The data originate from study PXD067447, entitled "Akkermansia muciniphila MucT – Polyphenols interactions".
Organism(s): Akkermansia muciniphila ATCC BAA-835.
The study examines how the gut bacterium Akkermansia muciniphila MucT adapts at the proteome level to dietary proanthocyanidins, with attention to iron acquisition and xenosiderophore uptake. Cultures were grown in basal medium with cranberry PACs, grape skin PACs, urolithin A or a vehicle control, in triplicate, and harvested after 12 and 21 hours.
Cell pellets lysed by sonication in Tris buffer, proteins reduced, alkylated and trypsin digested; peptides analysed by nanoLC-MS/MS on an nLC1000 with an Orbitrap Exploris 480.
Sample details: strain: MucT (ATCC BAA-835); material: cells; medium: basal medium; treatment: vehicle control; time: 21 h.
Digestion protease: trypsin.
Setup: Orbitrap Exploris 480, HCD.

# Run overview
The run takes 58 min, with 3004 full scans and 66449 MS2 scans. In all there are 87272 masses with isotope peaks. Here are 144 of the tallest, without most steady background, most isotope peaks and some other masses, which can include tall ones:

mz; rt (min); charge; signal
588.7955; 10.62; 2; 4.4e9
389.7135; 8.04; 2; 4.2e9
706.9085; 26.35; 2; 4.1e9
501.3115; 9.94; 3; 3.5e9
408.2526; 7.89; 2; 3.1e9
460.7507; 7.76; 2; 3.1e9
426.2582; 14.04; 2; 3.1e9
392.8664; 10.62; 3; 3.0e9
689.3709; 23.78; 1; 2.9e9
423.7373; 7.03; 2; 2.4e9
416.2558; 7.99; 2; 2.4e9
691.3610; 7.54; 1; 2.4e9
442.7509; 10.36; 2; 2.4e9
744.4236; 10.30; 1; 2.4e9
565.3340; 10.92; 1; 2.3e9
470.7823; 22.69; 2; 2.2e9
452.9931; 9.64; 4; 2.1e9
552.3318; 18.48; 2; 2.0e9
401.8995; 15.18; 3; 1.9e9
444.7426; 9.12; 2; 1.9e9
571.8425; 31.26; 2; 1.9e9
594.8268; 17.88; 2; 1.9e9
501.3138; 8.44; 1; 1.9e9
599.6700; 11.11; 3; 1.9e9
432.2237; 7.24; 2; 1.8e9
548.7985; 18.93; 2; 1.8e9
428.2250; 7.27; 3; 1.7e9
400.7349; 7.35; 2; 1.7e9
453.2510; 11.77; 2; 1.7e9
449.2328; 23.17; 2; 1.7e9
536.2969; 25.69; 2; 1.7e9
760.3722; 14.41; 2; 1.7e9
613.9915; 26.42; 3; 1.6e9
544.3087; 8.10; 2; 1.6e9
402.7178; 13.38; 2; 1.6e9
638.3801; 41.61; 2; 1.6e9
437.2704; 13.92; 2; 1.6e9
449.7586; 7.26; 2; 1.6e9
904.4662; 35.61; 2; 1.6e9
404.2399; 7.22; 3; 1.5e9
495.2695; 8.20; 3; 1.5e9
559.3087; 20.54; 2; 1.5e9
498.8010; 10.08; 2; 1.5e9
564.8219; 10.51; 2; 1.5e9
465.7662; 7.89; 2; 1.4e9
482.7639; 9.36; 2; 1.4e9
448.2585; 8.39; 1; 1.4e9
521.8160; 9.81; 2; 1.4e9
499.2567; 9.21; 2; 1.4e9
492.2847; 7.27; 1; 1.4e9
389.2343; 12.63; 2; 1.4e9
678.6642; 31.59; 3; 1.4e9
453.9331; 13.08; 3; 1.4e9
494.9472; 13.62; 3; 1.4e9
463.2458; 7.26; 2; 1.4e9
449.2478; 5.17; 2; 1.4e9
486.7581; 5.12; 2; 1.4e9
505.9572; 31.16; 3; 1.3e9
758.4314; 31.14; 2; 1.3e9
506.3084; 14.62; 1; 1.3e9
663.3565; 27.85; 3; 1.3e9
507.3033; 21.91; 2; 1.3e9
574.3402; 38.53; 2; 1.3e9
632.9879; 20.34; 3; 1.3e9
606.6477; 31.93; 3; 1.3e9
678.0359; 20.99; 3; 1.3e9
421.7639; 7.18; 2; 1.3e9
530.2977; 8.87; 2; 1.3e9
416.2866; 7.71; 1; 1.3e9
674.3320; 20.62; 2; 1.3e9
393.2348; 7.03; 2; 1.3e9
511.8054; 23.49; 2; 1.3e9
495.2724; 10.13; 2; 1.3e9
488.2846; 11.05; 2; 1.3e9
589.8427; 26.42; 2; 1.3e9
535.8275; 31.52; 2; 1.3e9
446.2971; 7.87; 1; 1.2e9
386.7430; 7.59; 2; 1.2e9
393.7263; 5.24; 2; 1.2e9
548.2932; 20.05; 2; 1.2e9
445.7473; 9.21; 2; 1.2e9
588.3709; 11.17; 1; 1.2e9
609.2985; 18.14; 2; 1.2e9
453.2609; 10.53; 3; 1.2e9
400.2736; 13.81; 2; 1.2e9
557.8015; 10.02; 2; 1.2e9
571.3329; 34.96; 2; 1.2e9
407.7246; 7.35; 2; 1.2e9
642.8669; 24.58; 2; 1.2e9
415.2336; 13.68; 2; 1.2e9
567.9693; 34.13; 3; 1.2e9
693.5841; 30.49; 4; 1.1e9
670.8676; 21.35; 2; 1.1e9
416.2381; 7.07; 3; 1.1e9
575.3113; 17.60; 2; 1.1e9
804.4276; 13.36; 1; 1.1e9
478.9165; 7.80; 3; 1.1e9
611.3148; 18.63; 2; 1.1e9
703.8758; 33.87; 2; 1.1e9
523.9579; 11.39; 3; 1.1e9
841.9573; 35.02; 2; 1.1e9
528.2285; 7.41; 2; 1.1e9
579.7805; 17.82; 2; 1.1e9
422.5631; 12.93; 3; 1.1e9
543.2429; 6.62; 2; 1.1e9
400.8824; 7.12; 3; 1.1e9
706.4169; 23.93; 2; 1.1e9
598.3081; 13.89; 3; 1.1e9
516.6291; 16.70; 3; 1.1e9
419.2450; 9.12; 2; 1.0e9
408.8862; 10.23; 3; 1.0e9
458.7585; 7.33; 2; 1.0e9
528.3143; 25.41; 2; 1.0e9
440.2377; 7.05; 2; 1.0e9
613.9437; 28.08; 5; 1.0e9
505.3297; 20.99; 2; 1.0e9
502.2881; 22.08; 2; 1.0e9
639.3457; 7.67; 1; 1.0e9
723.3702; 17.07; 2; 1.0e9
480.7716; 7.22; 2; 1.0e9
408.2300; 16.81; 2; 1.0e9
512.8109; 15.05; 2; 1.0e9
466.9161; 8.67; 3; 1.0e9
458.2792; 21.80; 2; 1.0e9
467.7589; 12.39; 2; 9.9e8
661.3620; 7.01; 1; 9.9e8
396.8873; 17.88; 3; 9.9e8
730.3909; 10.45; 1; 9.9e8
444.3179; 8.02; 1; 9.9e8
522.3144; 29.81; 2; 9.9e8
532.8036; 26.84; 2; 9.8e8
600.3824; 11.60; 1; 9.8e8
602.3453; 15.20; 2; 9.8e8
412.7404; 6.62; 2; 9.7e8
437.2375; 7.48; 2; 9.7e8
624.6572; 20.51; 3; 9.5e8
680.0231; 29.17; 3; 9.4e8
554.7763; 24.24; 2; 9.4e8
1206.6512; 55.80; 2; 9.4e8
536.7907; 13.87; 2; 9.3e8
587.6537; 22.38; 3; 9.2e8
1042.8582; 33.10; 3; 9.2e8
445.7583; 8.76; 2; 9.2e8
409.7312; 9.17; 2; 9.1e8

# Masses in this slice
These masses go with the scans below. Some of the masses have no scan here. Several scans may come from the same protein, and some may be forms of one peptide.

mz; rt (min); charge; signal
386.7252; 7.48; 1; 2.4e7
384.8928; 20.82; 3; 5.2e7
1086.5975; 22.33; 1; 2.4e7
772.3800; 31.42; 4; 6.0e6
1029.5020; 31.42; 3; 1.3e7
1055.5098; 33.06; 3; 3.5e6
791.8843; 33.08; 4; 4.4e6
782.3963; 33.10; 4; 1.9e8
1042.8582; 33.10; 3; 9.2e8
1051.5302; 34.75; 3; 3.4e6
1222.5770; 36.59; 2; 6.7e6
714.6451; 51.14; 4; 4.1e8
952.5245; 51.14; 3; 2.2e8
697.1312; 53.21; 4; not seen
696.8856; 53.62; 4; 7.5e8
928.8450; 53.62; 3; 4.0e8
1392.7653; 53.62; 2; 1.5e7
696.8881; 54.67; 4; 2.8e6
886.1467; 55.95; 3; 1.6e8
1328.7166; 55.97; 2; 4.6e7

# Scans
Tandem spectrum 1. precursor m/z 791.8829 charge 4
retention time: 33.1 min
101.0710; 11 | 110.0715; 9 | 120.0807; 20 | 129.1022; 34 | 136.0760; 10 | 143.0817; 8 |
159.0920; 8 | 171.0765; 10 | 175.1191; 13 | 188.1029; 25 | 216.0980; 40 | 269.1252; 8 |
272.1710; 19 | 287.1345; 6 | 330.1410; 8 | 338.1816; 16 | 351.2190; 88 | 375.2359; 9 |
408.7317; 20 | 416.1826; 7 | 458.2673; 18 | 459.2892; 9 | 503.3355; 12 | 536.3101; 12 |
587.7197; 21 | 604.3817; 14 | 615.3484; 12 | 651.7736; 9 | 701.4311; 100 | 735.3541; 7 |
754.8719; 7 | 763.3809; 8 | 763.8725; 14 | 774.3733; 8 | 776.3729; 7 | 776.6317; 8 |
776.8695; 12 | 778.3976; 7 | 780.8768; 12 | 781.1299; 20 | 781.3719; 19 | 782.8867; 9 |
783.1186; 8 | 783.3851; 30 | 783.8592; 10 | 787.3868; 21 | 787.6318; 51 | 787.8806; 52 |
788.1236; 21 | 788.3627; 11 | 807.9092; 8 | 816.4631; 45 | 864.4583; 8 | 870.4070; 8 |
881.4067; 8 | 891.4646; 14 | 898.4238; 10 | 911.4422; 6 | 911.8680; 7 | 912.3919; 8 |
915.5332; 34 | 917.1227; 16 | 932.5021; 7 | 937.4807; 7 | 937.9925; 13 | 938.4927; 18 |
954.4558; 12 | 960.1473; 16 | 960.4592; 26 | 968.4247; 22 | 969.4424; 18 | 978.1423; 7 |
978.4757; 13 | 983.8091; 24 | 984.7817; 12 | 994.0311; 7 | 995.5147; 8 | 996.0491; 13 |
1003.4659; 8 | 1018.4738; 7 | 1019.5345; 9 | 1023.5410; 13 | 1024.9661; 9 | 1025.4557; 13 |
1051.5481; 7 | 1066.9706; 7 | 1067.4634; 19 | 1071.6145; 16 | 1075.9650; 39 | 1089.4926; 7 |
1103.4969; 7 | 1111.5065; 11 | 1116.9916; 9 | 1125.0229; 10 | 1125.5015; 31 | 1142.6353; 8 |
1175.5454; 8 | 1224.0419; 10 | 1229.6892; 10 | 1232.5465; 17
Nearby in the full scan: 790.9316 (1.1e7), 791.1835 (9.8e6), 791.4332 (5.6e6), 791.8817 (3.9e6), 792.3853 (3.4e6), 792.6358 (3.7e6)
Interpretation: NTAEGYNVATDKYEDLLSAGVVDPTKVTR + a calcium ion in place of two protons (+37.947 Da) (site open)
Confidence: 90%
Protein: Chaperonin GroEL (groEL, B2UKV8)
Fragment ions: 701.4311 y6, 351.2190 y6++, 787.8806 prec-NH3++++ iso1, 787.6318 prec-NH3++++, 816.4631 y7, 216.0980 b2, 1075.9650 b20++, 915.5332 y8, 1125.5015 b21++, 188.1029 a2, 983.8091 y27+++, 968.4247 b17++, 787.3868 prec-H2O++++, 408.7317 y7++, 1067.4634 b20-NH3++, 458.2673 y8++, 1232.5465 b23++, 960.1473 y26+++, 917.1227 y25+++, 1071.6145 y10, 604.3817 y5, 175.1191 y1, 996.0491 y18++, 536.3101 y10++, 503.3355 y4, 615.3484 y12++, 1224.0419 b23-NH3++, 1229.6892 y12, 136.0760 imm(Y), 651.7736 b12++, 1116.9916 b21-NH3++, 375.2359 y3, 1003.4659 b10-H2O, 269.1252 b3-H2O, 1142.6353 y11, 416.1826 b4, 911.8680 b16++, 1066.9706 b20-H2O++, 287.1345 b3

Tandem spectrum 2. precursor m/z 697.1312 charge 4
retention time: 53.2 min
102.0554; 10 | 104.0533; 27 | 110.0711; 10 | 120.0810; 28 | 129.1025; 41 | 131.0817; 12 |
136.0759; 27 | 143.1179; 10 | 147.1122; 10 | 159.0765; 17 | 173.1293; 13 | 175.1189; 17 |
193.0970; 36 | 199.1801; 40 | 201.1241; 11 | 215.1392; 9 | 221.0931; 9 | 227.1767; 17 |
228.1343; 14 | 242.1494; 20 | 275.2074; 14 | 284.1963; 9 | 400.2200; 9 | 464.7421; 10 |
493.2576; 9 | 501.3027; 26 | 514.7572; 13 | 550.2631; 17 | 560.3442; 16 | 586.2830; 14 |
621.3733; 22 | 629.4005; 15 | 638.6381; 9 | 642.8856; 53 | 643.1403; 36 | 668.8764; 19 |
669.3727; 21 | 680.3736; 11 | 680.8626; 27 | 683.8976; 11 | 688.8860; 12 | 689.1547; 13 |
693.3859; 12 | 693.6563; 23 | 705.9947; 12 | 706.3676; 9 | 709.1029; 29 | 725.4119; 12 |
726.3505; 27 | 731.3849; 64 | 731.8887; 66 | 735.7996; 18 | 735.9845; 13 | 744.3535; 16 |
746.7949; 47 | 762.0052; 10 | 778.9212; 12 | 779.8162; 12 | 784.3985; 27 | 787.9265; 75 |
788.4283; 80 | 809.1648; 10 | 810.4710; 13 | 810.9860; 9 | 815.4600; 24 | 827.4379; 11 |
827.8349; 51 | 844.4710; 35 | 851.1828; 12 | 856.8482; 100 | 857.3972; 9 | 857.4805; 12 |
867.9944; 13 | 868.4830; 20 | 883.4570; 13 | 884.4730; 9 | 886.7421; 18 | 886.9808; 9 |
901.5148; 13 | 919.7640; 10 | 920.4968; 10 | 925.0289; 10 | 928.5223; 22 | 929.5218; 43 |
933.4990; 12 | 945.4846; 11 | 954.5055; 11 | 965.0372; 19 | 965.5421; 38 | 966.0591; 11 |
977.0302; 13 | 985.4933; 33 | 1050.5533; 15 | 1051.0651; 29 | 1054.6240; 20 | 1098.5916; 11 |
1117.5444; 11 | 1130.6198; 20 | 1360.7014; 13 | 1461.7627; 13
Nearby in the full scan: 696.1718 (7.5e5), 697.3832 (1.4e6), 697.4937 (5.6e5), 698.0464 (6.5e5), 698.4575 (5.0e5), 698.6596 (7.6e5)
Interpretation: SALQN(+0.98)AASIAGLLLTTECVIADKPEKK
Confidence: 90%
Protein: Chaperonin GroEL (groEL, B2UKV8)
Fragment ions: 788.4283 y14++ iso1, 787.9265 y14++, 731.8887 y13++ iso1, 731.3849 y13++, 929.5218 y17++, 129.1025 y1-H2O, 965.5421 y18++ iso1, 844.4710 y15++, 985.4933 b11, 680.8626 y12++, 726.3505 b8-H2O, 501.3027 y4, 815.4600 y7, 1130.6198 y10, 242.1494 y4-H2O++, 965.0372 y18++, 159.0765 b2, 744.3535 b8, 629.4005 y5, 275.2074 y2, 586.2830 b6, 1360.7014 y12, 1461.7627 y13, 131.0817 a2, 778.9212 y14-H2O++, 1098.5916 b12, 147.1122 y1, 102.0554 imm(E), 284.1963 internal GLL, 400.2200 b4

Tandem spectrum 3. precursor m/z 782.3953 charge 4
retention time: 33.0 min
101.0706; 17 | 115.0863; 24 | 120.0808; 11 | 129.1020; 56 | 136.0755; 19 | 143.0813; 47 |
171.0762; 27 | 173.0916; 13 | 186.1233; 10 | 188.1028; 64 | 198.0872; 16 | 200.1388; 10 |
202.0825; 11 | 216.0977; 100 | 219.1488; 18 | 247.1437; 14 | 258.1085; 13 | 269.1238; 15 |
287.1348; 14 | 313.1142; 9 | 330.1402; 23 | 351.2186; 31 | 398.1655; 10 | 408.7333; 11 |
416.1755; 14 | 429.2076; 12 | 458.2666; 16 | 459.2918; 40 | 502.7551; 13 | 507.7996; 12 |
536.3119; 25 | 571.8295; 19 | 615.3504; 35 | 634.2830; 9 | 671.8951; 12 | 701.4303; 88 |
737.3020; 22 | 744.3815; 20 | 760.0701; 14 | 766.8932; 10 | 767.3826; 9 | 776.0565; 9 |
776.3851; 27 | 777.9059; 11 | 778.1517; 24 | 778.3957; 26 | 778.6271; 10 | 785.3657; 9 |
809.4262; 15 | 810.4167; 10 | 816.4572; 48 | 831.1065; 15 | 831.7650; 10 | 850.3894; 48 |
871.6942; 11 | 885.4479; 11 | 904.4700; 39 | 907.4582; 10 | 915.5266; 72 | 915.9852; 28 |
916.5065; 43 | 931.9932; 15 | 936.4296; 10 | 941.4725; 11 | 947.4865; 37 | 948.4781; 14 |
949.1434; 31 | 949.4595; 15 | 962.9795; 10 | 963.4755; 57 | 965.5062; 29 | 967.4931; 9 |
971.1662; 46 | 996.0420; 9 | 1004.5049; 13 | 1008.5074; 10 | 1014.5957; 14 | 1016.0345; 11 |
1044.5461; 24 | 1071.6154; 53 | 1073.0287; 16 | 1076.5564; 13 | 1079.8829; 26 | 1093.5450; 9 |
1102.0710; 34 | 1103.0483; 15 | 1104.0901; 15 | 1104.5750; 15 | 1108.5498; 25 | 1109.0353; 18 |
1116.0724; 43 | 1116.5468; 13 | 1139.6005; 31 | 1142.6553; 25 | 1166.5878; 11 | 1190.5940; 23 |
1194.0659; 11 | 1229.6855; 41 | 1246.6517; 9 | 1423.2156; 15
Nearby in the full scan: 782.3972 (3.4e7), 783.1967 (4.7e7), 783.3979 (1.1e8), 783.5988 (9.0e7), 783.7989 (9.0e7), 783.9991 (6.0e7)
Compared with scan 1, the neutral mass is about 37.95 Da lighter. The peaks in common include scan 1's y8, y8++, y10, y10++, y11, y12, y12++ and y18++. Shifted by that mass, divided by the ion's charge: scan 1's y25+++ to 904.4700, y26+++ to 947.4865, y27+++ to 971.1662.
Interpretation: NTAEGYNVATDKYEDLLSAGVVDPTKVTR
Confidence: 99%
Protein: Chaperonin GroEL (groEL, B2UKV8)
Fragment ions: 216.0977 b2, 701.4303 y6, 915.5266 y8, 188.1028 a2, 1071.6154 y10, 816.4572 y7, 971.1662 y27+++, 1229.6855 y12, 904.4700 y25+++, 947.4865 y26+++, 615.3504 y12++, 1139.6005 y21++, 351.2186 y6++, 1142.6553 y11, 536.3119 y10++, 1044.5461 y19-H2O++, 136.0755 imm(Y), 571.8295 y11++, 458.2666 y8++, 198.0872 b2-H2O, 931.9932 y17++, 831.1065 y23+++, 269.1238 b3-H2O, 1104.0901 y20++, 287.1348 b3, 760.0701 y21+++, 1014.5957 y9, 416.1755 b4, 173.0916 internal TA, 258.1085 internal AEG, 671.8951 y13++, 507.7996 y9++, 408.7333 y7++, 398.1655 b4-H2O, 996.0420 y18++

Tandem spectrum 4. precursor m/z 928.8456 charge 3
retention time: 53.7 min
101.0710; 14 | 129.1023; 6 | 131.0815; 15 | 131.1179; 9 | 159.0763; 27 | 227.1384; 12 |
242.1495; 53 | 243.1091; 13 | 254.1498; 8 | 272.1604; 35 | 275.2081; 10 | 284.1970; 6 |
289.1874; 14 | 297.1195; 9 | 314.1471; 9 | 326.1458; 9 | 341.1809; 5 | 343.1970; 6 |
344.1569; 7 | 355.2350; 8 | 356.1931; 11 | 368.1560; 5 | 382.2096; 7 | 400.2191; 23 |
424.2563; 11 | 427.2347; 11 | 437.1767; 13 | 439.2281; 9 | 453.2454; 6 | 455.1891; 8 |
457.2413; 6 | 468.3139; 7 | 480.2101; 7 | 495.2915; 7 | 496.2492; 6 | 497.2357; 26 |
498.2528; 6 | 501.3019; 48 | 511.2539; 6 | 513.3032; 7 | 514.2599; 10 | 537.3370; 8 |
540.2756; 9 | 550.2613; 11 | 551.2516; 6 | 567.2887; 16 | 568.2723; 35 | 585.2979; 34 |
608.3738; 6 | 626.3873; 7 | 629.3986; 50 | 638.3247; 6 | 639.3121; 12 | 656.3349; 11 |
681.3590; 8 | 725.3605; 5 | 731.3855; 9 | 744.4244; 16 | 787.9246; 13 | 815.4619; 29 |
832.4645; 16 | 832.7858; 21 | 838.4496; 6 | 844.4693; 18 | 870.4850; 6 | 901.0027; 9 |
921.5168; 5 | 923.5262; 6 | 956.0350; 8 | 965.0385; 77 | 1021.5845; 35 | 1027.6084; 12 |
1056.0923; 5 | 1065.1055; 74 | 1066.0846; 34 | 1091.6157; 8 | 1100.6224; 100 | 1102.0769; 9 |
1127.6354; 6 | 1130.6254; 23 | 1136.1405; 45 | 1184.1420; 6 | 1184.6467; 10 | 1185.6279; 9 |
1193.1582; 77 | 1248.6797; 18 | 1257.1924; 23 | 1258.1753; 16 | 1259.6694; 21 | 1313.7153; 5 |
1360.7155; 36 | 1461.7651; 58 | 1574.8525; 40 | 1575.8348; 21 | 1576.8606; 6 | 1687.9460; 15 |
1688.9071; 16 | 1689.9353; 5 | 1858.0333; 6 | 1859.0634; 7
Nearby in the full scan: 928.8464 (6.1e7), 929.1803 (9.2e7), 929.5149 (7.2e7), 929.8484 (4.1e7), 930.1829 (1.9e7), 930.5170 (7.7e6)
Relative to scan 2, this peptide measures about 0.98 Da lighter. Recurring here: that scan's y7, y10, y12, y13, y13++, y14++, y15++ and y18++. Shifted by that mass: scan 2's b6 to 585.2979.
Interpretation: SALQNAASIAGLLLTTECVIADKPEKK
Confidence: 99%
Protein: Chaperonin GroEL (groEL, B2UKV8)
Fragment ions: 1100.6224 y21++, 1193.1582 y23++, 965.0385 y18++, 1065.1055 y20++, 1461.7651 y13, 242.1495 y4-H2O++, 629.3986 y5, 501.3019 y4, 1136.1405 y22++, 1574.8525 y14, 1360.7155 y12, 272.1604 b3, 568.2723 b6-NH3, 1021.5845 y19++, 585.2979 b6, 815.4619 y7, 159.0763 b2, 497.2357 b5-NH3, 1130.6254 y10, 1257.1924 y24++, 400.2191 b4, 1259.6694 y11, 1248.6797 y24-NH3++, 844.4693 y15++, 567.2887 b6-H2O, 744.4244 y6, 1687.9460 y15, 131.0815 a2, 101.0710 imm(Q), 243.1091 internal QN, 787.9246 y14++, 1027.6084 y9, 639.3121 b7-NH3, 356.1931 internal LQN, 656.3349 b7, 1184.6467 y23-NH3++, 275.2081 y2, 514.2599 b5, 314.1471 internal QNA, 731.3855 y13++, 901.0027 y16++, 1091.6157 y21-H2O++, 254.1498 b3-H2O, 355.2350 internal IAGL, 956.0350 y18-H2O++, 344.1569 internal NAAS, 382.2096 b4-H2O, 129.1023 y1-H2O, 838.4496 b9-H2O, 496.2492 b5-H2O, 1127.6354 y22-NH3++, 1858.0333 y17, 343.1970 internal AASI, 1184.1420 y23-H2O++, 284.1970 internal GLL, 638.3247 b7-H2O, 725.3605 b8-H2O, 1313.7153 y25++, 1056.0923 y20-H2O++, 341.1809 internal DKP

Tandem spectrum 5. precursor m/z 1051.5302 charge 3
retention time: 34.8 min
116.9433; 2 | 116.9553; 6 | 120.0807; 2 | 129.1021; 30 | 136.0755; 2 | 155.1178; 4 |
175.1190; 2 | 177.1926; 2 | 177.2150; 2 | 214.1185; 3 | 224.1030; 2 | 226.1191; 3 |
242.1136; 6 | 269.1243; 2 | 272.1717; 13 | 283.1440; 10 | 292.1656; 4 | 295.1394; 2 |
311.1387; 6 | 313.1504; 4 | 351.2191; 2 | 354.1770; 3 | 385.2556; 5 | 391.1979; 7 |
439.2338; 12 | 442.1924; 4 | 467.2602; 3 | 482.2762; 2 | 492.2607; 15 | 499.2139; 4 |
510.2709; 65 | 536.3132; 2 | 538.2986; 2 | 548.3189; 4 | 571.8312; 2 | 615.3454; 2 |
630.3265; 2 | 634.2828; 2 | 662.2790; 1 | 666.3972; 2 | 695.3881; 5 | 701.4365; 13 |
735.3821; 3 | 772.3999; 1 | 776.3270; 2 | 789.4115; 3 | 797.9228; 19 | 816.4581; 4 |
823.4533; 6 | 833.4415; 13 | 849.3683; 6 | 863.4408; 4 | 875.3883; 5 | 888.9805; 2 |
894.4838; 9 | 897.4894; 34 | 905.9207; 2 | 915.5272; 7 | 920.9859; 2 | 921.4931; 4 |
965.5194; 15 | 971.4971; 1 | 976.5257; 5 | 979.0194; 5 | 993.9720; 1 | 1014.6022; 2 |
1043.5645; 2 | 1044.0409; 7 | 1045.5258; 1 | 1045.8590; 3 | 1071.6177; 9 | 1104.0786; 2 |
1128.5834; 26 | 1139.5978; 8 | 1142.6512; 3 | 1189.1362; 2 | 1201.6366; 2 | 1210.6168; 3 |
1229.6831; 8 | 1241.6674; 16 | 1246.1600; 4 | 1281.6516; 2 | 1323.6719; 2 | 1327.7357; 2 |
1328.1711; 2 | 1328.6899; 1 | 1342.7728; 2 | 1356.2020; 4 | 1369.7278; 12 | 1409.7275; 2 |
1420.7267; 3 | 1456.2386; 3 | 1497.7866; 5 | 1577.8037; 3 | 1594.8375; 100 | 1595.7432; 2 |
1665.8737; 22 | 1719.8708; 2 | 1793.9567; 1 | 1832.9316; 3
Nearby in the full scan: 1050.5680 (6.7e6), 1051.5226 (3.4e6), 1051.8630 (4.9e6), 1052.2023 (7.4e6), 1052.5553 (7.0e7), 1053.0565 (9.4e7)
Against scan 3, this peptide measures about 26.02 Da heavier. Recurring here: scan 3's y10, y10++, y11, y11++, y12, y12++, y20++ and y21++. Shifted by that mass: that scan's b2 to 242.1136, b3 to 313.1504, b4 to 442.1924.
Interpretation: (+26.02)-NTAEGYNVATDKYEDLLSAGVVDPTKVTR
Confidence: 85%
Protein: Chaperonin GroEL (groEL, B2UKV8)
Fragment ions: 701.4365 y6, 1071.6177 y10, 1139.5978 y21++, 1229.6831 y12, 915.5272 y8, 849.3683 b15++, 242.1136 b2, 875.3883 b8, 442.1924 b4, 816.4581 y7, 1356.2020 y25++, 313.1504 b3, 1246.1600 y23++, 499.2139 b5, 1142.6512 y11, 1456.2386 y27++, 1420.7267 y26++, 214.1185 a2, 1045.8590 prec-NH3+++, 295.1394 b3-H2O, 536.3132 y10++, 224.1030 b2-H2O, 175.1190 y1, 136.0755 imm(Y), 615.3454 y12++, 351.2191 y6++, 1342.7728 y13, 905.9207 b16++, 1014.6022 y9, 1104.0786 y20++, 776.3270 b7, 634.2828 a6, 571.8312 y11++, 1189.1362 y22++, 662.2790 b6, 1045.5258 prec-H2O+++

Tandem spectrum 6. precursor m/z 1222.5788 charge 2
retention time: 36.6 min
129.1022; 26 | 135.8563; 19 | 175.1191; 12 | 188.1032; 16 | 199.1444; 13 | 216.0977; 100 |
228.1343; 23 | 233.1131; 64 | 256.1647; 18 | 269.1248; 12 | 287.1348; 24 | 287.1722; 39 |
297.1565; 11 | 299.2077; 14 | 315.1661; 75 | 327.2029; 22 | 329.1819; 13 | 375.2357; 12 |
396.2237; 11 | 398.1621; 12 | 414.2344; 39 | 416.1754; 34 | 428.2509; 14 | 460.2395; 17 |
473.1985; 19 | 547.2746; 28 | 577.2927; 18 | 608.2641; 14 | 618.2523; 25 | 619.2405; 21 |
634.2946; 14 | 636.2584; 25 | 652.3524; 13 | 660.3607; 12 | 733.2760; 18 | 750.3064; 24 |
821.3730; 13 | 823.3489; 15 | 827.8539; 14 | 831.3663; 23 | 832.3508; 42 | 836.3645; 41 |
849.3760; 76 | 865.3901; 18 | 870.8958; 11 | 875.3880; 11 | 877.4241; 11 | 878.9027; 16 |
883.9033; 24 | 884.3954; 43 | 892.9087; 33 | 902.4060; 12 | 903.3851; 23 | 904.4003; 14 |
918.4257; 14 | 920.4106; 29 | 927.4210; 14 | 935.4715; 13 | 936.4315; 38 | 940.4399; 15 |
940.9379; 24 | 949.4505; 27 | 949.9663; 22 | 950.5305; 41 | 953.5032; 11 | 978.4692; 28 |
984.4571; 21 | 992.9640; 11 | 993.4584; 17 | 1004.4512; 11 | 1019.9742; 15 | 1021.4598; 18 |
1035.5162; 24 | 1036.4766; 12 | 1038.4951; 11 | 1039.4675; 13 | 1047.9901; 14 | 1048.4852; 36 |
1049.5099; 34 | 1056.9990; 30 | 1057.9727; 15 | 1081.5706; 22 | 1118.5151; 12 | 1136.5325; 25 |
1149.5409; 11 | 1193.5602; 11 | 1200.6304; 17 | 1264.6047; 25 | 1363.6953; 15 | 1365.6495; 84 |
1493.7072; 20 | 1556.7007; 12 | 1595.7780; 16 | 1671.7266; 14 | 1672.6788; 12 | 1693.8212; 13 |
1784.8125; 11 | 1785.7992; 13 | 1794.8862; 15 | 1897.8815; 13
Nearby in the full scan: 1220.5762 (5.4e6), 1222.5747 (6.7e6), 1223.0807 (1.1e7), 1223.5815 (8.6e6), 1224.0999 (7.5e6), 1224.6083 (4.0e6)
Compared with scan 3, this peptide measures about 682.41 Da lighter. Shared peaks include that scan's b2, b3 and b4. Moved by the same mass: that scan's y8 to 233.1131 (y2 here), y11 to 460.2395 (y5 here), y12 to 547.2746 (y6 here).
Interpretation: NTAEGYNVATDKYEDLLSAGVVD
Confidence: 99%
Protein: Chaperonin GroEL (groEL, B2UKV8)
Fragment ions: 216.0977 b2, 849.3760 b8, 315.1661 internal SAGV, 233.1131 y2, 884.3954 b16-NH3++, 832.3508 b8-NH3, 836.3645 b15++, 1048.4852 b20-NH3++, 416.1754 b4, 892.9087 b16++, 1056.9990 b20++, 920.4106 b9, 547.2746 y6, 949.4505 b17++, 636.2584 b6, 1264.6047 b12, 618.2523 b6-H2O, 883.9033 b16-H2O++, 940.9379 b17-NH3++, 287.1348 b3, 750.3064 b7, 831.3663 b8-H2O, 903.3851 b9-NH3, 228.1343 internal AGV, 327.2029 internal AGVV, 984.4571 b18-NH3++, 619.2405 b6-NH3, 473.1985 b5, 733.2760 b7-NH3, 256.1647 internal GVV, 1021.4598 b10, 460.2395 y5, 993.4584 b18++ iso1, 188.1032 a2, 1595.7780 y15, 940.4399 b17-H2O++, 1019.9742 b19-NH3++, 1671.7266 b15, 1047.9901 b20-H2O++, 827.8539 b15-NH3++, 608.2641 a6, 1897.8815 b17, 199.1444 internal VV, 329.1819 internal LSAG, 269.1248 b3-H2O, 660.3607 y7, 902.4060 b9-H2O, 1556.7007 b14, 398.1621 b4-H2O, 1004.4512 b10-NH3, 1784.8125 b16, 992.9640 b18++

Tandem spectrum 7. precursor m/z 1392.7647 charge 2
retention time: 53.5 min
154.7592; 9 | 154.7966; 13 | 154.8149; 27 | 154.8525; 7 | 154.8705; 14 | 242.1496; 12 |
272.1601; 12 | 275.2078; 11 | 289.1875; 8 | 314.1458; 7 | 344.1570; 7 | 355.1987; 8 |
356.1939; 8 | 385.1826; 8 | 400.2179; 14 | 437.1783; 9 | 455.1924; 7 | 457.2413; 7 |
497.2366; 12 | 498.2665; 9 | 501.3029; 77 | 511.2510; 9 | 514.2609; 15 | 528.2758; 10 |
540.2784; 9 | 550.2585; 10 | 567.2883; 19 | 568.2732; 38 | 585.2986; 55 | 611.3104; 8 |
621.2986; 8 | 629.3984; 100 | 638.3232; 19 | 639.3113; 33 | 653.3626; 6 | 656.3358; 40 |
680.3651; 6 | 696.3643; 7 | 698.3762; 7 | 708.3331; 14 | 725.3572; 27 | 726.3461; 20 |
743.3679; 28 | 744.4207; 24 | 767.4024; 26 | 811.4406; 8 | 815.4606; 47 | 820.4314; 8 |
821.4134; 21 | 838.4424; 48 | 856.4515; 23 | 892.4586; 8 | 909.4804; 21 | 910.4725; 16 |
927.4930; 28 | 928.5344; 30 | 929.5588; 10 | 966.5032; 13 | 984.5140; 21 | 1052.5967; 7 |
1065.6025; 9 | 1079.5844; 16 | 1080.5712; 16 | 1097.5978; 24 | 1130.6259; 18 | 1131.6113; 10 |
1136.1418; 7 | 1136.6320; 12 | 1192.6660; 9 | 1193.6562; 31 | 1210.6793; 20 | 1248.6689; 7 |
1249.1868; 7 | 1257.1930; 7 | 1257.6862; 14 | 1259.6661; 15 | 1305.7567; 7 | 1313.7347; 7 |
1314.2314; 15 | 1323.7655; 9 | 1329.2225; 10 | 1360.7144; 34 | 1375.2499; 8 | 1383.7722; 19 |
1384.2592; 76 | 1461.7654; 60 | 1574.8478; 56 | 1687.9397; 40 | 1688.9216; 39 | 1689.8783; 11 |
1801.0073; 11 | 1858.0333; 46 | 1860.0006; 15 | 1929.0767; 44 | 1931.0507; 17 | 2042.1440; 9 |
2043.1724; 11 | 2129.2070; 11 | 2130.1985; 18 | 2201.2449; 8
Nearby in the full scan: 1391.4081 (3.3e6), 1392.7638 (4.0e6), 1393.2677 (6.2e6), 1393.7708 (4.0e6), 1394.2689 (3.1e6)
The same neutral mass as scan 4, in a different charge state and at about the same time. Recurring here: scan 4's y12, y13, y14, y15, y17, y22++, y24++ and y25++.
Interpretation: SALQNAASIAGLLLTTECVIADKPEKK
Confidence: 99%
Protein: Chaperonin GroEL (groEL, B2UKV8)
Fragment ions: 629.3984 y5, 501.3029 y4, 1384.2592 prec-NH3++, 1461.7654 y13, 1574.8478 y14, 585.2986 b6, 838.4424 b9-H2O, 815.4606 y7, 1858.0333 y17, 1929.0767 y18, 656.3358 b7, 1687.9397 y15, 568.2732 b6-NH3, 1360.7144 y12, 639.3113 b7-NH3, 1193.6562 b13-NH3, 928.5344 y8, 743.3679 b8, 927.4930 b10, 725.3572 b8-H2O, 744.4207 y6, 1097.5978 b12, 856.4515 b9, 909.4804 b10-H2O, 984.5140 b11, 1210.6793 b13, 726.3461 b8-NH3, 567.2883 b6-H2O, 1383.7722 prec-H2O++, 638.3232 b7-H2O, 1130.6259 y10, 2130.1985 y20 iso1, 1080.5712 b12-NH3, 910.4725 b10-NH3, 1079.5844 b12-H2O, 1314.2314 y25++ iso1, 514.2609 b5, 1259.6661 y11, 1257.6862 y24++ iso1, 400.2179 b4, 966.5032 b11-H2O, 497.2366 b5-NH3, 242.1496 internal LQ, 272.1601 b3, 1801.0073 y16, 275.2078 y2, 2129.2070 y20, 1192.6660 b13-H2O, 1323.7655 b14, 2042.1440 y19, 385.1826 internal QNAA, 355.1987 internal KPE, 356.1939 internal LQN, 344.1570 internal NAAS, 1313.7347 y25++, 1257.1930 y24++, 1136.1418 y22++, 1248.6689 y24-NH3++, 1305.7567 b14-H2O, 314.1458 internal QNA

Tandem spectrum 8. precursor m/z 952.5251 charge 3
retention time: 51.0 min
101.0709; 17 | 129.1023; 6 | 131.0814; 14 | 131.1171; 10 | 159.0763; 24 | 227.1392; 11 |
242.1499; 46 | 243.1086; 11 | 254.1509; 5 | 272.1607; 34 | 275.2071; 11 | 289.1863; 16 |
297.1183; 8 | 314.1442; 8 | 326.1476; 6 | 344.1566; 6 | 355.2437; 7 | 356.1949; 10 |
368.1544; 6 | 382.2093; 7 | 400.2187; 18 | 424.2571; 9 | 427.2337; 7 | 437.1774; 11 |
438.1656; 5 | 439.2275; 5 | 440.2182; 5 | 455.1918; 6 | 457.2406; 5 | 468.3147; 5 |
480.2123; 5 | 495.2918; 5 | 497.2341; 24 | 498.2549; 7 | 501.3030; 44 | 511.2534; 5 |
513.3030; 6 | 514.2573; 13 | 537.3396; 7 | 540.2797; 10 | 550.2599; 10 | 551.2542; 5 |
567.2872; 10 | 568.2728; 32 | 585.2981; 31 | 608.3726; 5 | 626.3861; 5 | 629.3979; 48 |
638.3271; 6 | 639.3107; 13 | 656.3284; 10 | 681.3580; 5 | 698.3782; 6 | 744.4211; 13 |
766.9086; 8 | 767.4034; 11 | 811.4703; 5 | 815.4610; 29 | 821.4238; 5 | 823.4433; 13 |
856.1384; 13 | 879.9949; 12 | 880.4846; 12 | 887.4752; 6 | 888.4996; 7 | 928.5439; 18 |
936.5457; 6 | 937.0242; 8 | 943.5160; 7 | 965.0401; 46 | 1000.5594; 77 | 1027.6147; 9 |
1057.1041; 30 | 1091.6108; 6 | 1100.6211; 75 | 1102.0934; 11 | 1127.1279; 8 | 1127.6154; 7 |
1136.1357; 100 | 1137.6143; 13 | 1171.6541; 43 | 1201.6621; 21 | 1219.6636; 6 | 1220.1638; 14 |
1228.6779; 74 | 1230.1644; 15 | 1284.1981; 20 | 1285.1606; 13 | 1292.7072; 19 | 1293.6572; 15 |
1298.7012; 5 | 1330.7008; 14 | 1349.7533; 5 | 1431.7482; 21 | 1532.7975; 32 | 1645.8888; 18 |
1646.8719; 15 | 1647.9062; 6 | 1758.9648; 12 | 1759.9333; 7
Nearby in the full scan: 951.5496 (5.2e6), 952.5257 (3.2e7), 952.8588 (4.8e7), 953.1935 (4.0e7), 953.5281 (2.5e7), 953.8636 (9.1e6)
Compared with scan 4, this peptide measures about 71.04 Da heavier. Shared peaks include scan 4's b6, b7, y2, y4, y5, y6, y7 and y9. Shifted by that mass, divided by the ion's charge: scan 4's y10 to 1201.6621, y11 to 1330.7008, y12 to 1431.7482, y13 to 1532.7975, y13++ to 766.9086.
Interpretation: SALQNAASIAGLLLTTEC(+71.04)VIADKPEKK
Confidence: 90%
Protein: Chaperonin GroEL (groEL, B2UKV8)
Fragment ions: 1136.1357 y21++, 1000.5594 y18++, 1100.6211 y20++, 1228.6779 y23++, 629.3979 y5, 242.1499 y4-H2O++, 965.0401 y17++, 501.3030 y4, 1171.6541 y22++, 272.1607 b3, 1532.7975 y13, 568.2728 b6-NH3, 585.2981 b6, 1057.1041 y19++, 815.4610 y7, 159.0763 b2, 497.2341 b5-NH3, 1431.7482 y12, 1201.6621 y10, 1284.1981 y24-NH3++, 1292.7072 y24++, 400.2187 b4, 928.5439 y8, 1645.8888 y14, 101.0709 imm(Q), 1220.1638 y23-NH3++, 131.0814 a2, 1330.7008 y11, 514.2573 b5, 639.3107 b7-NH3, 823.4433 y14++, 744.4211 y6, 1758.9648 y15, 879.9949 y15++, 275.2071 y2, 767.4034 y13++ iso1, 243.1086 internal QN, 356.1949 internal LQN, 567.2872 b6-H2O, 656.3284 b7, 1027.6147 y9, 1127.1279 y21-H2O++, 766.9086 y13++, 314.1442 internal QNA, 382.2093 b4-H2O, 1127.6154 y21-NH3++, 129.1023 y1-H2O, 1219.6636 y23-H2O++, 344.1566 internal NAAS, 1091.6108 y20-H2O++, 638.3271 b7-H2O, 254.1509 b3-H2O

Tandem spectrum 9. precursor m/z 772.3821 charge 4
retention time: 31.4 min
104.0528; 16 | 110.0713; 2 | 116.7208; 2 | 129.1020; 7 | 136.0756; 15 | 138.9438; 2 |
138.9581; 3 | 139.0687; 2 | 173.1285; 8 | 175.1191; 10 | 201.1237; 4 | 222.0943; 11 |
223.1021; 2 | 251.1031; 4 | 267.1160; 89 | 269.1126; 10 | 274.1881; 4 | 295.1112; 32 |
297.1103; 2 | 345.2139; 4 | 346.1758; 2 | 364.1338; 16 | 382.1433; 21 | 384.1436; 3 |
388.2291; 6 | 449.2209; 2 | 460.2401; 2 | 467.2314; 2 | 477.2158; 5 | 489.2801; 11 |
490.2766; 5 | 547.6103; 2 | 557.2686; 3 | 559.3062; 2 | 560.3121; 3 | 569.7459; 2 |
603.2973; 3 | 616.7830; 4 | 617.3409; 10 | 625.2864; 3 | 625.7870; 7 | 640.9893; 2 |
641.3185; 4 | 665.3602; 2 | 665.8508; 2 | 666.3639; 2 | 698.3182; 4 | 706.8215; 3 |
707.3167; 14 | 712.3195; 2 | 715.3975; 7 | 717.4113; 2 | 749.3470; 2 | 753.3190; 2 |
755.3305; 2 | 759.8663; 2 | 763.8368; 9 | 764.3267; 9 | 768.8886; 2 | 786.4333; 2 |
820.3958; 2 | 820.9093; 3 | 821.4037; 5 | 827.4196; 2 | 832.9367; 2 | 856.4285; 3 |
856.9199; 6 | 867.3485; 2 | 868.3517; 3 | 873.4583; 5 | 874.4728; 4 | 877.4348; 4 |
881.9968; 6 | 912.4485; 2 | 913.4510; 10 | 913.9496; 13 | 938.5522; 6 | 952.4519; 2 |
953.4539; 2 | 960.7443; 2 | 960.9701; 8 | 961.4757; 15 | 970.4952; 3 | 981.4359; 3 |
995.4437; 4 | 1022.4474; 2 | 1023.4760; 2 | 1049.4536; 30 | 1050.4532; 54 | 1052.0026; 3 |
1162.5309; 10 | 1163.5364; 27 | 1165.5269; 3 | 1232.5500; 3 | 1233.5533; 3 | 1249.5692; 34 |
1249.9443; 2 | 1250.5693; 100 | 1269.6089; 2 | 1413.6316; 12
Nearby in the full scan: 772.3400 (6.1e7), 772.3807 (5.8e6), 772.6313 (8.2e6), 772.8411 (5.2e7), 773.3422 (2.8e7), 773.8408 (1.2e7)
Interpretation: GMKNTAEGYNVATDKYEDLLSAGVVDPTK
Confidence: 90%
Protein: Chaperonin GroEL (groEL, B2UKV8)
Fragment ions: 1049.4536 b10-NH3, 104.0528 imm(M), 136.0756 imm(Y), 961.4757 y18++, 129.1020 y1-H2O, 715.3975 y7, 873.4583 y9, 345.2139 y3, 641.3185 y18+++, 1165.5269 b11, 856.4285 y9-NH3, 603.2973 b6, 786.4333 y8, 1269.6089 y24-NH3++, 559.3062 y5, 460.2401 y4

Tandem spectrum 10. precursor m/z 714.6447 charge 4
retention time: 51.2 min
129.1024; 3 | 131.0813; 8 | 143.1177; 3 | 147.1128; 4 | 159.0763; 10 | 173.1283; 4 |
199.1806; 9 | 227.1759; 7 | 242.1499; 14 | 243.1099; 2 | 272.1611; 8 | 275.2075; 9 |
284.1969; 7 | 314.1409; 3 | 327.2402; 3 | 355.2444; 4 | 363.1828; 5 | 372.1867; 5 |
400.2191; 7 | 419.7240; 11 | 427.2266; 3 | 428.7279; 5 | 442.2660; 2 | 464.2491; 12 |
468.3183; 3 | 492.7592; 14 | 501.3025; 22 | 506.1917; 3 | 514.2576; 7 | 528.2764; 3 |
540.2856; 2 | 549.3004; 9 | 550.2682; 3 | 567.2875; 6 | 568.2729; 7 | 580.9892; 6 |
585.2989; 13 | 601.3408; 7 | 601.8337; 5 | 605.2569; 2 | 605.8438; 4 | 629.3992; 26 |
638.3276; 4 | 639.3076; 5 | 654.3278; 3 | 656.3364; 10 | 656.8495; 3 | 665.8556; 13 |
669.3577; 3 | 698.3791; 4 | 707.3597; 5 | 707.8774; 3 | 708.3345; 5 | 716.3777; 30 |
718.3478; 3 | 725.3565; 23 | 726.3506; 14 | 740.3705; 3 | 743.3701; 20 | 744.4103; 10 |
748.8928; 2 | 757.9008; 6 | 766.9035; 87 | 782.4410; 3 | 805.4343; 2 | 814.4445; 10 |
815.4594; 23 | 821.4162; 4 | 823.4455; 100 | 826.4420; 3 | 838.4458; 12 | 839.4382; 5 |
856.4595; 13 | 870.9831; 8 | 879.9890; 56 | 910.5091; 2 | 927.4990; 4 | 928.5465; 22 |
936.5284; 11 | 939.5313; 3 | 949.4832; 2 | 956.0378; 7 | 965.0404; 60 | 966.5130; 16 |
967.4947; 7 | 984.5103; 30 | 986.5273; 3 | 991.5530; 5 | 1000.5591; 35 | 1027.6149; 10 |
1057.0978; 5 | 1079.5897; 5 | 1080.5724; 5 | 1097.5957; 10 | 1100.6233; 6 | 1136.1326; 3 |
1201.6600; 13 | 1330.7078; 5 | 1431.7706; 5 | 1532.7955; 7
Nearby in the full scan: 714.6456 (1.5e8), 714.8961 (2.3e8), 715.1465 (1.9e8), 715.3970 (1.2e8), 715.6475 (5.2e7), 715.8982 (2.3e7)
Same neutral mass as scan 8, in a different charge state and at about the same time. Recurring here: that scan's y13++, y14++, y15++, y17++, y18++, y19++, y20++ and y21++.
Interpretation: SALQNAASIAGLLLTTEC(+71.04)VIADKPEKK
Confidence: 90%
Protein: Chaperonin GroEL (groEL, B2UKV8)
Fragment ions: 823.4455 y14++, 766.9035 y13++, 965.0404 y17++, 879.9890 y15++, 1000.5591 y18++, 716.3777 y12++, 984.5103 b11, 629.3992 y5, 725.3565 b8-H2O, 815.4594 y7, 501.3025 y4, 928.5465 y8, 743.3701 b8, 242.1499 y4-H2O++, 856.4595 b9, 1201.6600 y10, 665.8556 y11++, 585.2989 b6, 838.4458 b9-H2O, 936.5284 y16++, 1097.5957 b12, 656.3364 b7, 159.0763 b2, 814.4445 y14-H2O++, 1027.6149 y9, 549.3004 y14+++, 275.2075 y2, 199.1806 internal LL-CO, 870.9831 y15-H2O++, 131.0813 a2, 272.1611 b3, 568.2729 b6-NH3, 601.3408 y10++, 284.1969 internal GLL, 400.2191 b4, 227.1759 internal LL, 1532.7955 y13, 514.2576 b5, 967.4947 b11-NH3, 956.0378 y17-H2O++, 1100.6233 y20++, 567.2875 b6-H2O, 757.9008 y13-H2O++, 639.3076 b7-NH3, 1080.5724 b12-NH3, 1079.5897 b12-H2O, 991.5530 y18-H2O++, 1057.0978 y19++, 1330.7078 y11, 638.3276 b7-H2O, 147.1128 y1, 927.4990 b10, 427.2266 internal ALQN, 129.1024 y1-H2O, 656.8495 y11-H2O++, 1136.1326 y21++, 506.1917 internal TTEC(+71.04), 243.1099 internal QN

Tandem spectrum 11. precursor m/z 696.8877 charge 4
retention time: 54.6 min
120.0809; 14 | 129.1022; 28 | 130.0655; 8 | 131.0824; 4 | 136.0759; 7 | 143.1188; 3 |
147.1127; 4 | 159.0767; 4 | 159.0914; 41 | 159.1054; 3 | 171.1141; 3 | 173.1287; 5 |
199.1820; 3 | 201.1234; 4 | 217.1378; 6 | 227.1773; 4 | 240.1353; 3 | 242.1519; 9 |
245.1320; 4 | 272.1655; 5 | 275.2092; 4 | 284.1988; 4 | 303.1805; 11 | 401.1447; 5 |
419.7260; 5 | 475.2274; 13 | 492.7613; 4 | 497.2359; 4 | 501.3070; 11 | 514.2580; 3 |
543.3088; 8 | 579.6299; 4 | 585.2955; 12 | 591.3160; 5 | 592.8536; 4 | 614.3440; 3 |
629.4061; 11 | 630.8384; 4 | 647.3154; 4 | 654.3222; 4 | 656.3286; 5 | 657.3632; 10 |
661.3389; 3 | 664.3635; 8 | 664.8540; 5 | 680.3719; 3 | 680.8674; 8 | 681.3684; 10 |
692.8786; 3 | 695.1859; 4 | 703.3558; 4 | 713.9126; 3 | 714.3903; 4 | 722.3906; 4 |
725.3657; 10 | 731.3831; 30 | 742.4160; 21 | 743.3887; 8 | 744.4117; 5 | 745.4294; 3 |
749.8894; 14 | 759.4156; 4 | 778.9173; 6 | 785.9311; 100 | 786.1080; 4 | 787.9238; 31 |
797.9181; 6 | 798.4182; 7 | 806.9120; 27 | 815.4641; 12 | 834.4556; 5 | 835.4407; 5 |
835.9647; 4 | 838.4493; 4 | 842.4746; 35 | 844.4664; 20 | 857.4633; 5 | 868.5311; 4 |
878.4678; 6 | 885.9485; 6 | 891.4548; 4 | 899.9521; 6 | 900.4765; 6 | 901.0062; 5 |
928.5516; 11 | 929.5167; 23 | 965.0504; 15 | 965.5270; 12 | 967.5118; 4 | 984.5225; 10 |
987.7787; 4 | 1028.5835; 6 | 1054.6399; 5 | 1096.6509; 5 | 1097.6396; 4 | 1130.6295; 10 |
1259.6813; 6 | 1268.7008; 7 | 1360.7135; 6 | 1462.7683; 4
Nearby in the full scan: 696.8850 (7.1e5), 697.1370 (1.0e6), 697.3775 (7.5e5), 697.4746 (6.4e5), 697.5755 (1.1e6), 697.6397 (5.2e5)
Same neutral mass as scan 4, in a different charge state. The peaks in common include that scan's y10, y11, y12, y13++, y14++, y15++, y16++ and y18++.
Interpretation: SALQNAASIAGLLLTTECVIADKPEKK
Confidence: 99%
Protein: Chaperonin GroEL (groEL, B2UKV8)
Fragment ions: 787.9238 y14++, 731.3831 y13++, 129.1022 y1-H2O, 929.5167 y17++, 844.4664 y15++, 965.0504 y18++, 585.2955 b6, 815.4641 y7, 928.5516 y8, 629.4061 y5, 501.3070 y4, 984.5225 b11, 725.3657 b8-H2O, 1130.6295 y10, 657.3632 y25++++, 681.3684 y12++ iso1, 242.1519 y4-H2O++, 680.8674 y12++, 1360.7135 y12, 1259.6813 y11, 778.9173 y14-H2O++, 901.0062 y16++, 272.1655 b3, 744.4117 y6, 656.3286 b7, 147.1127 y1, 497.2359 b5-NH3, 722.3906 y13-H2O++, 159.0767 b2, 835.9647 y15-NH3++, 838.4493 y24+++, 275.2092 y2, 284.1988 internal GLL, 131.0824 a2, 514.2580 b5

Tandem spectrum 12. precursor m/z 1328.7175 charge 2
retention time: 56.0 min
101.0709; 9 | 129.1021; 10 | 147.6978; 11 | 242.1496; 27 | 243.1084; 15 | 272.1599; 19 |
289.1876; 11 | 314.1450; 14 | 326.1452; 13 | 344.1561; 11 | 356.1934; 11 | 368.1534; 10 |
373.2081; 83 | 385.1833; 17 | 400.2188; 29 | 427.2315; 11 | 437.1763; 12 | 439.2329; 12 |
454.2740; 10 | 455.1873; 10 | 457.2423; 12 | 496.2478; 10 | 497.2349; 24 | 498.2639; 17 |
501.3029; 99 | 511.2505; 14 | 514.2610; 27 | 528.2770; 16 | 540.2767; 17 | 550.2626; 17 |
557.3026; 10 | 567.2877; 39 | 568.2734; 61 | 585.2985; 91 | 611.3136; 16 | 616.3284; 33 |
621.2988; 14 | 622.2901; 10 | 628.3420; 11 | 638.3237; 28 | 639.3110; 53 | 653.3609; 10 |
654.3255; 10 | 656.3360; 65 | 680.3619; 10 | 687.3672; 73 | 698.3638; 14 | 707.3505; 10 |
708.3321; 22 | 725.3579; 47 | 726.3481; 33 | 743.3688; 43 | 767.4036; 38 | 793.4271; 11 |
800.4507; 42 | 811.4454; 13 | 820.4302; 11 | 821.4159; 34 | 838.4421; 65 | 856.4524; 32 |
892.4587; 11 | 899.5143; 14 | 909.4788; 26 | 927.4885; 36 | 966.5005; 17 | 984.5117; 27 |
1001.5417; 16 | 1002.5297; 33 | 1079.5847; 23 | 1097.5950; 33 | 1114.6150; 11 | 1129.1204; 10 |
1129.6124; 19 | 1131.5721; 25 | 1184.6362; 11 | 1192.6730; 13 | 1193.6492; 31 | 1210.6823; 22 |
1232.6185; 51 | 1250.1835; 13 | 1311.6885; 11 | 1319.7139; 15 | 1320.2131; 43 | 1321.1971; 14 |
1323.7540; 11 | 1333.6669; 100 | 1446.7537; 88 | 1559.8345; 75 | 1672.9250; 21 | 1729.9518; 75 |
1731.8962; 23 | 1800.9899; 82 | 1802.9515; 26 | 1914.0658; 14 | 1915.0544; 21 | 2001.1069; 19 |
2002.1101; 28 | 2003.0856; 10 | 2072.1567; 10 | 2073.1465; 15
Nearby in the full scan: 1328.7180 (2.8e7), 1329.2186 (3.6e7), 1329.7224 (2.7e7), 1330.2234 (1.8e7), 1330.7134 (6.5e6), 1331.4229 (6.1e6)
Compared with scan 7, this peptide measures about 128.09 Da lighter. Shared peaks include scan 7's b7, b8, b9, b10, b11, b12, b13 and b14. Shifted by that mass: scan 7's y4 to 373.2081 (y3 here), y5 to 501.3029 (y4 here), y6 to 616.3284 (y5 here), y7 to 687.3672 (y6 here), y8 to 800.4507 (y7 here).
Interpretation: SALQNAASIAGLLLTTECVIADKPEK
Confidence: 99%
Protein: Chaperonin GroEL (groEL, B2UKV8)
Fragment ions: 1333.6669 y12, 501.3029 y4, 585.2985 b6, 1446.7537 y13, 373.2081 y3, 1800.9899 y17, 1729.9518 y16, 1559.8345 y14, 687.3672 y6, 656.3360 b7, 838.4421 b9-H2O, 568.2734 b6-NH3, 639.3110 b7-NH3, 1232.6185 y11, 725.3579 b8-H2O, 743.3688 b8, 1320.2131 prec-NH3++, 800.4507 y7, 567.2877 b6-H2O, 927.4885 b10, 726.3481 b8-NH3, 1097.5950 b12, 1002.5297 y9, 616.3284 y5, 856.4524 b9, 1193.6492 b13-NH3, 400.2188 b4, 638.3237 b7-H2O, 2002.1101 y19 iso1, 514.2610 b5, 242.1496 internal LQ, 984.5117 b11, 909.4788 b10-H2O, 1131.5721 y10, 497.2349 b5-NH3, 1079.5847 b12-H2O, 1210.6823 b13, 1915.0544 y18 iso1, 1672.9250 y15, 2001.1069 y19, 272.1599 b3, 385.1833 internal QNAA, 966.5005 b11-H2O, 243.1084 internal QN, 1319.7139 prec-H2O++, 314.1450 internal QNA, 899.5143 y8, 1914.0658 y18, 1192.6730 b13-H2O, 356.1934 internal LQN, 344.1561 internal NAAS, 1323.7540 b14, 427.2315 internal ALQN, 628.3420 a7, 496.2478 b5-H2O, 129.1021 y1-H2O, 557.3026 a6, 101.0709 imm(Q)

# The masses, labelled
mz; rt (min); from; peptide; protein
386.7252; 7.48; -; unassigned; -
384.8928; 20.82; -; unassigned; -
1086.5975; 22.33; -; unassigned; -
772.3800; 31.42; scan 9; GMKNTAEGYNVATDKYEDLLSAGVVDPTK; groEL
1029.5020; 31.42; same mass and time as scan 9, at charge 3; GMKNTAEGYNVATDKYEDLLSAGVVDPTK; groEL
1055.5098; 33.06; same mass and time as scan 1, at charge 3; NTAEGYNVATDKYEDLLSAGVVDPTKVTR with a calcium ion in place of two protons (+37.947 Da) (unlocalised); groEL
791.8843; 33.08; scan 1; NTAEGYNVATDKYEDLLSAGVVDPTKVTR with a calcium ion in place of two protons (+37.947 Da); the site is not settled; groEL
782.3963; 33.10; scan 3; NTAEGYNVATDKYEDLLSAGVVDPTKVTR; groEL
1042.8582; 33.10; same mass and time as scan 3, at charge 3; NTAEGYNVATDKYEDLLSAGVVDPTKVTR; groEL
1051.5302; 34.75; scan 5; (+26.02)-NTAEGYNVATDKYEDLLSAGVVDPTKVTR; groEL
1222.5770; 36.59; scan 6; NTAEGYNVATDKYEDLLSAGVVD; groEL
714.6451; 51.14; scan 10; SALQNAASIAGLLLTTEC(+71.04)VIADKPEKK; groEL
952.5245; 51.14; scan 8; SALQNAASIAGLLLTTEC(+71.04)VIADKPEKK; groEL
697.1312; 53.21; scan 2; SALQN(+0.98)AASIAGLLLTTECVIADKPEKK; groEL
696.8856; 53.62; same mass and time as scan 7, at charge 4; SALQNAASIAGLLLTTECVIADKPEKK; groEL
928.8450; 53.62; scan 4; SALQNAASIAGLLLTTECVIADKPEKK; groEL
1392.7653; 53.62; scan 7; SALQNAASIAGLLLTTECVIADKPEKK; groEL
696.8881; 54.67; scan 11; SALQNAASIAGLLLTTECVIADKPEKK; groEL
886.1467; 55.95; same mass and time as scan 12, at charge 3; SALQNAASIAGLLLTTECVIADKPEK; groEL
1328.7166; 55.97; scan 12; SALQNAASIAGLLLTTECVIADKPEK; groEL

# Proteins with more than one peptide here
- Scans 1, 2, 3, 4, 5, 6, 7, 8, 9, 10, 11 and 12: 5 peptides of Chaperonin GroEL (groEL, B2UKV8). These scans cover residues 469-527 of its 550 residues.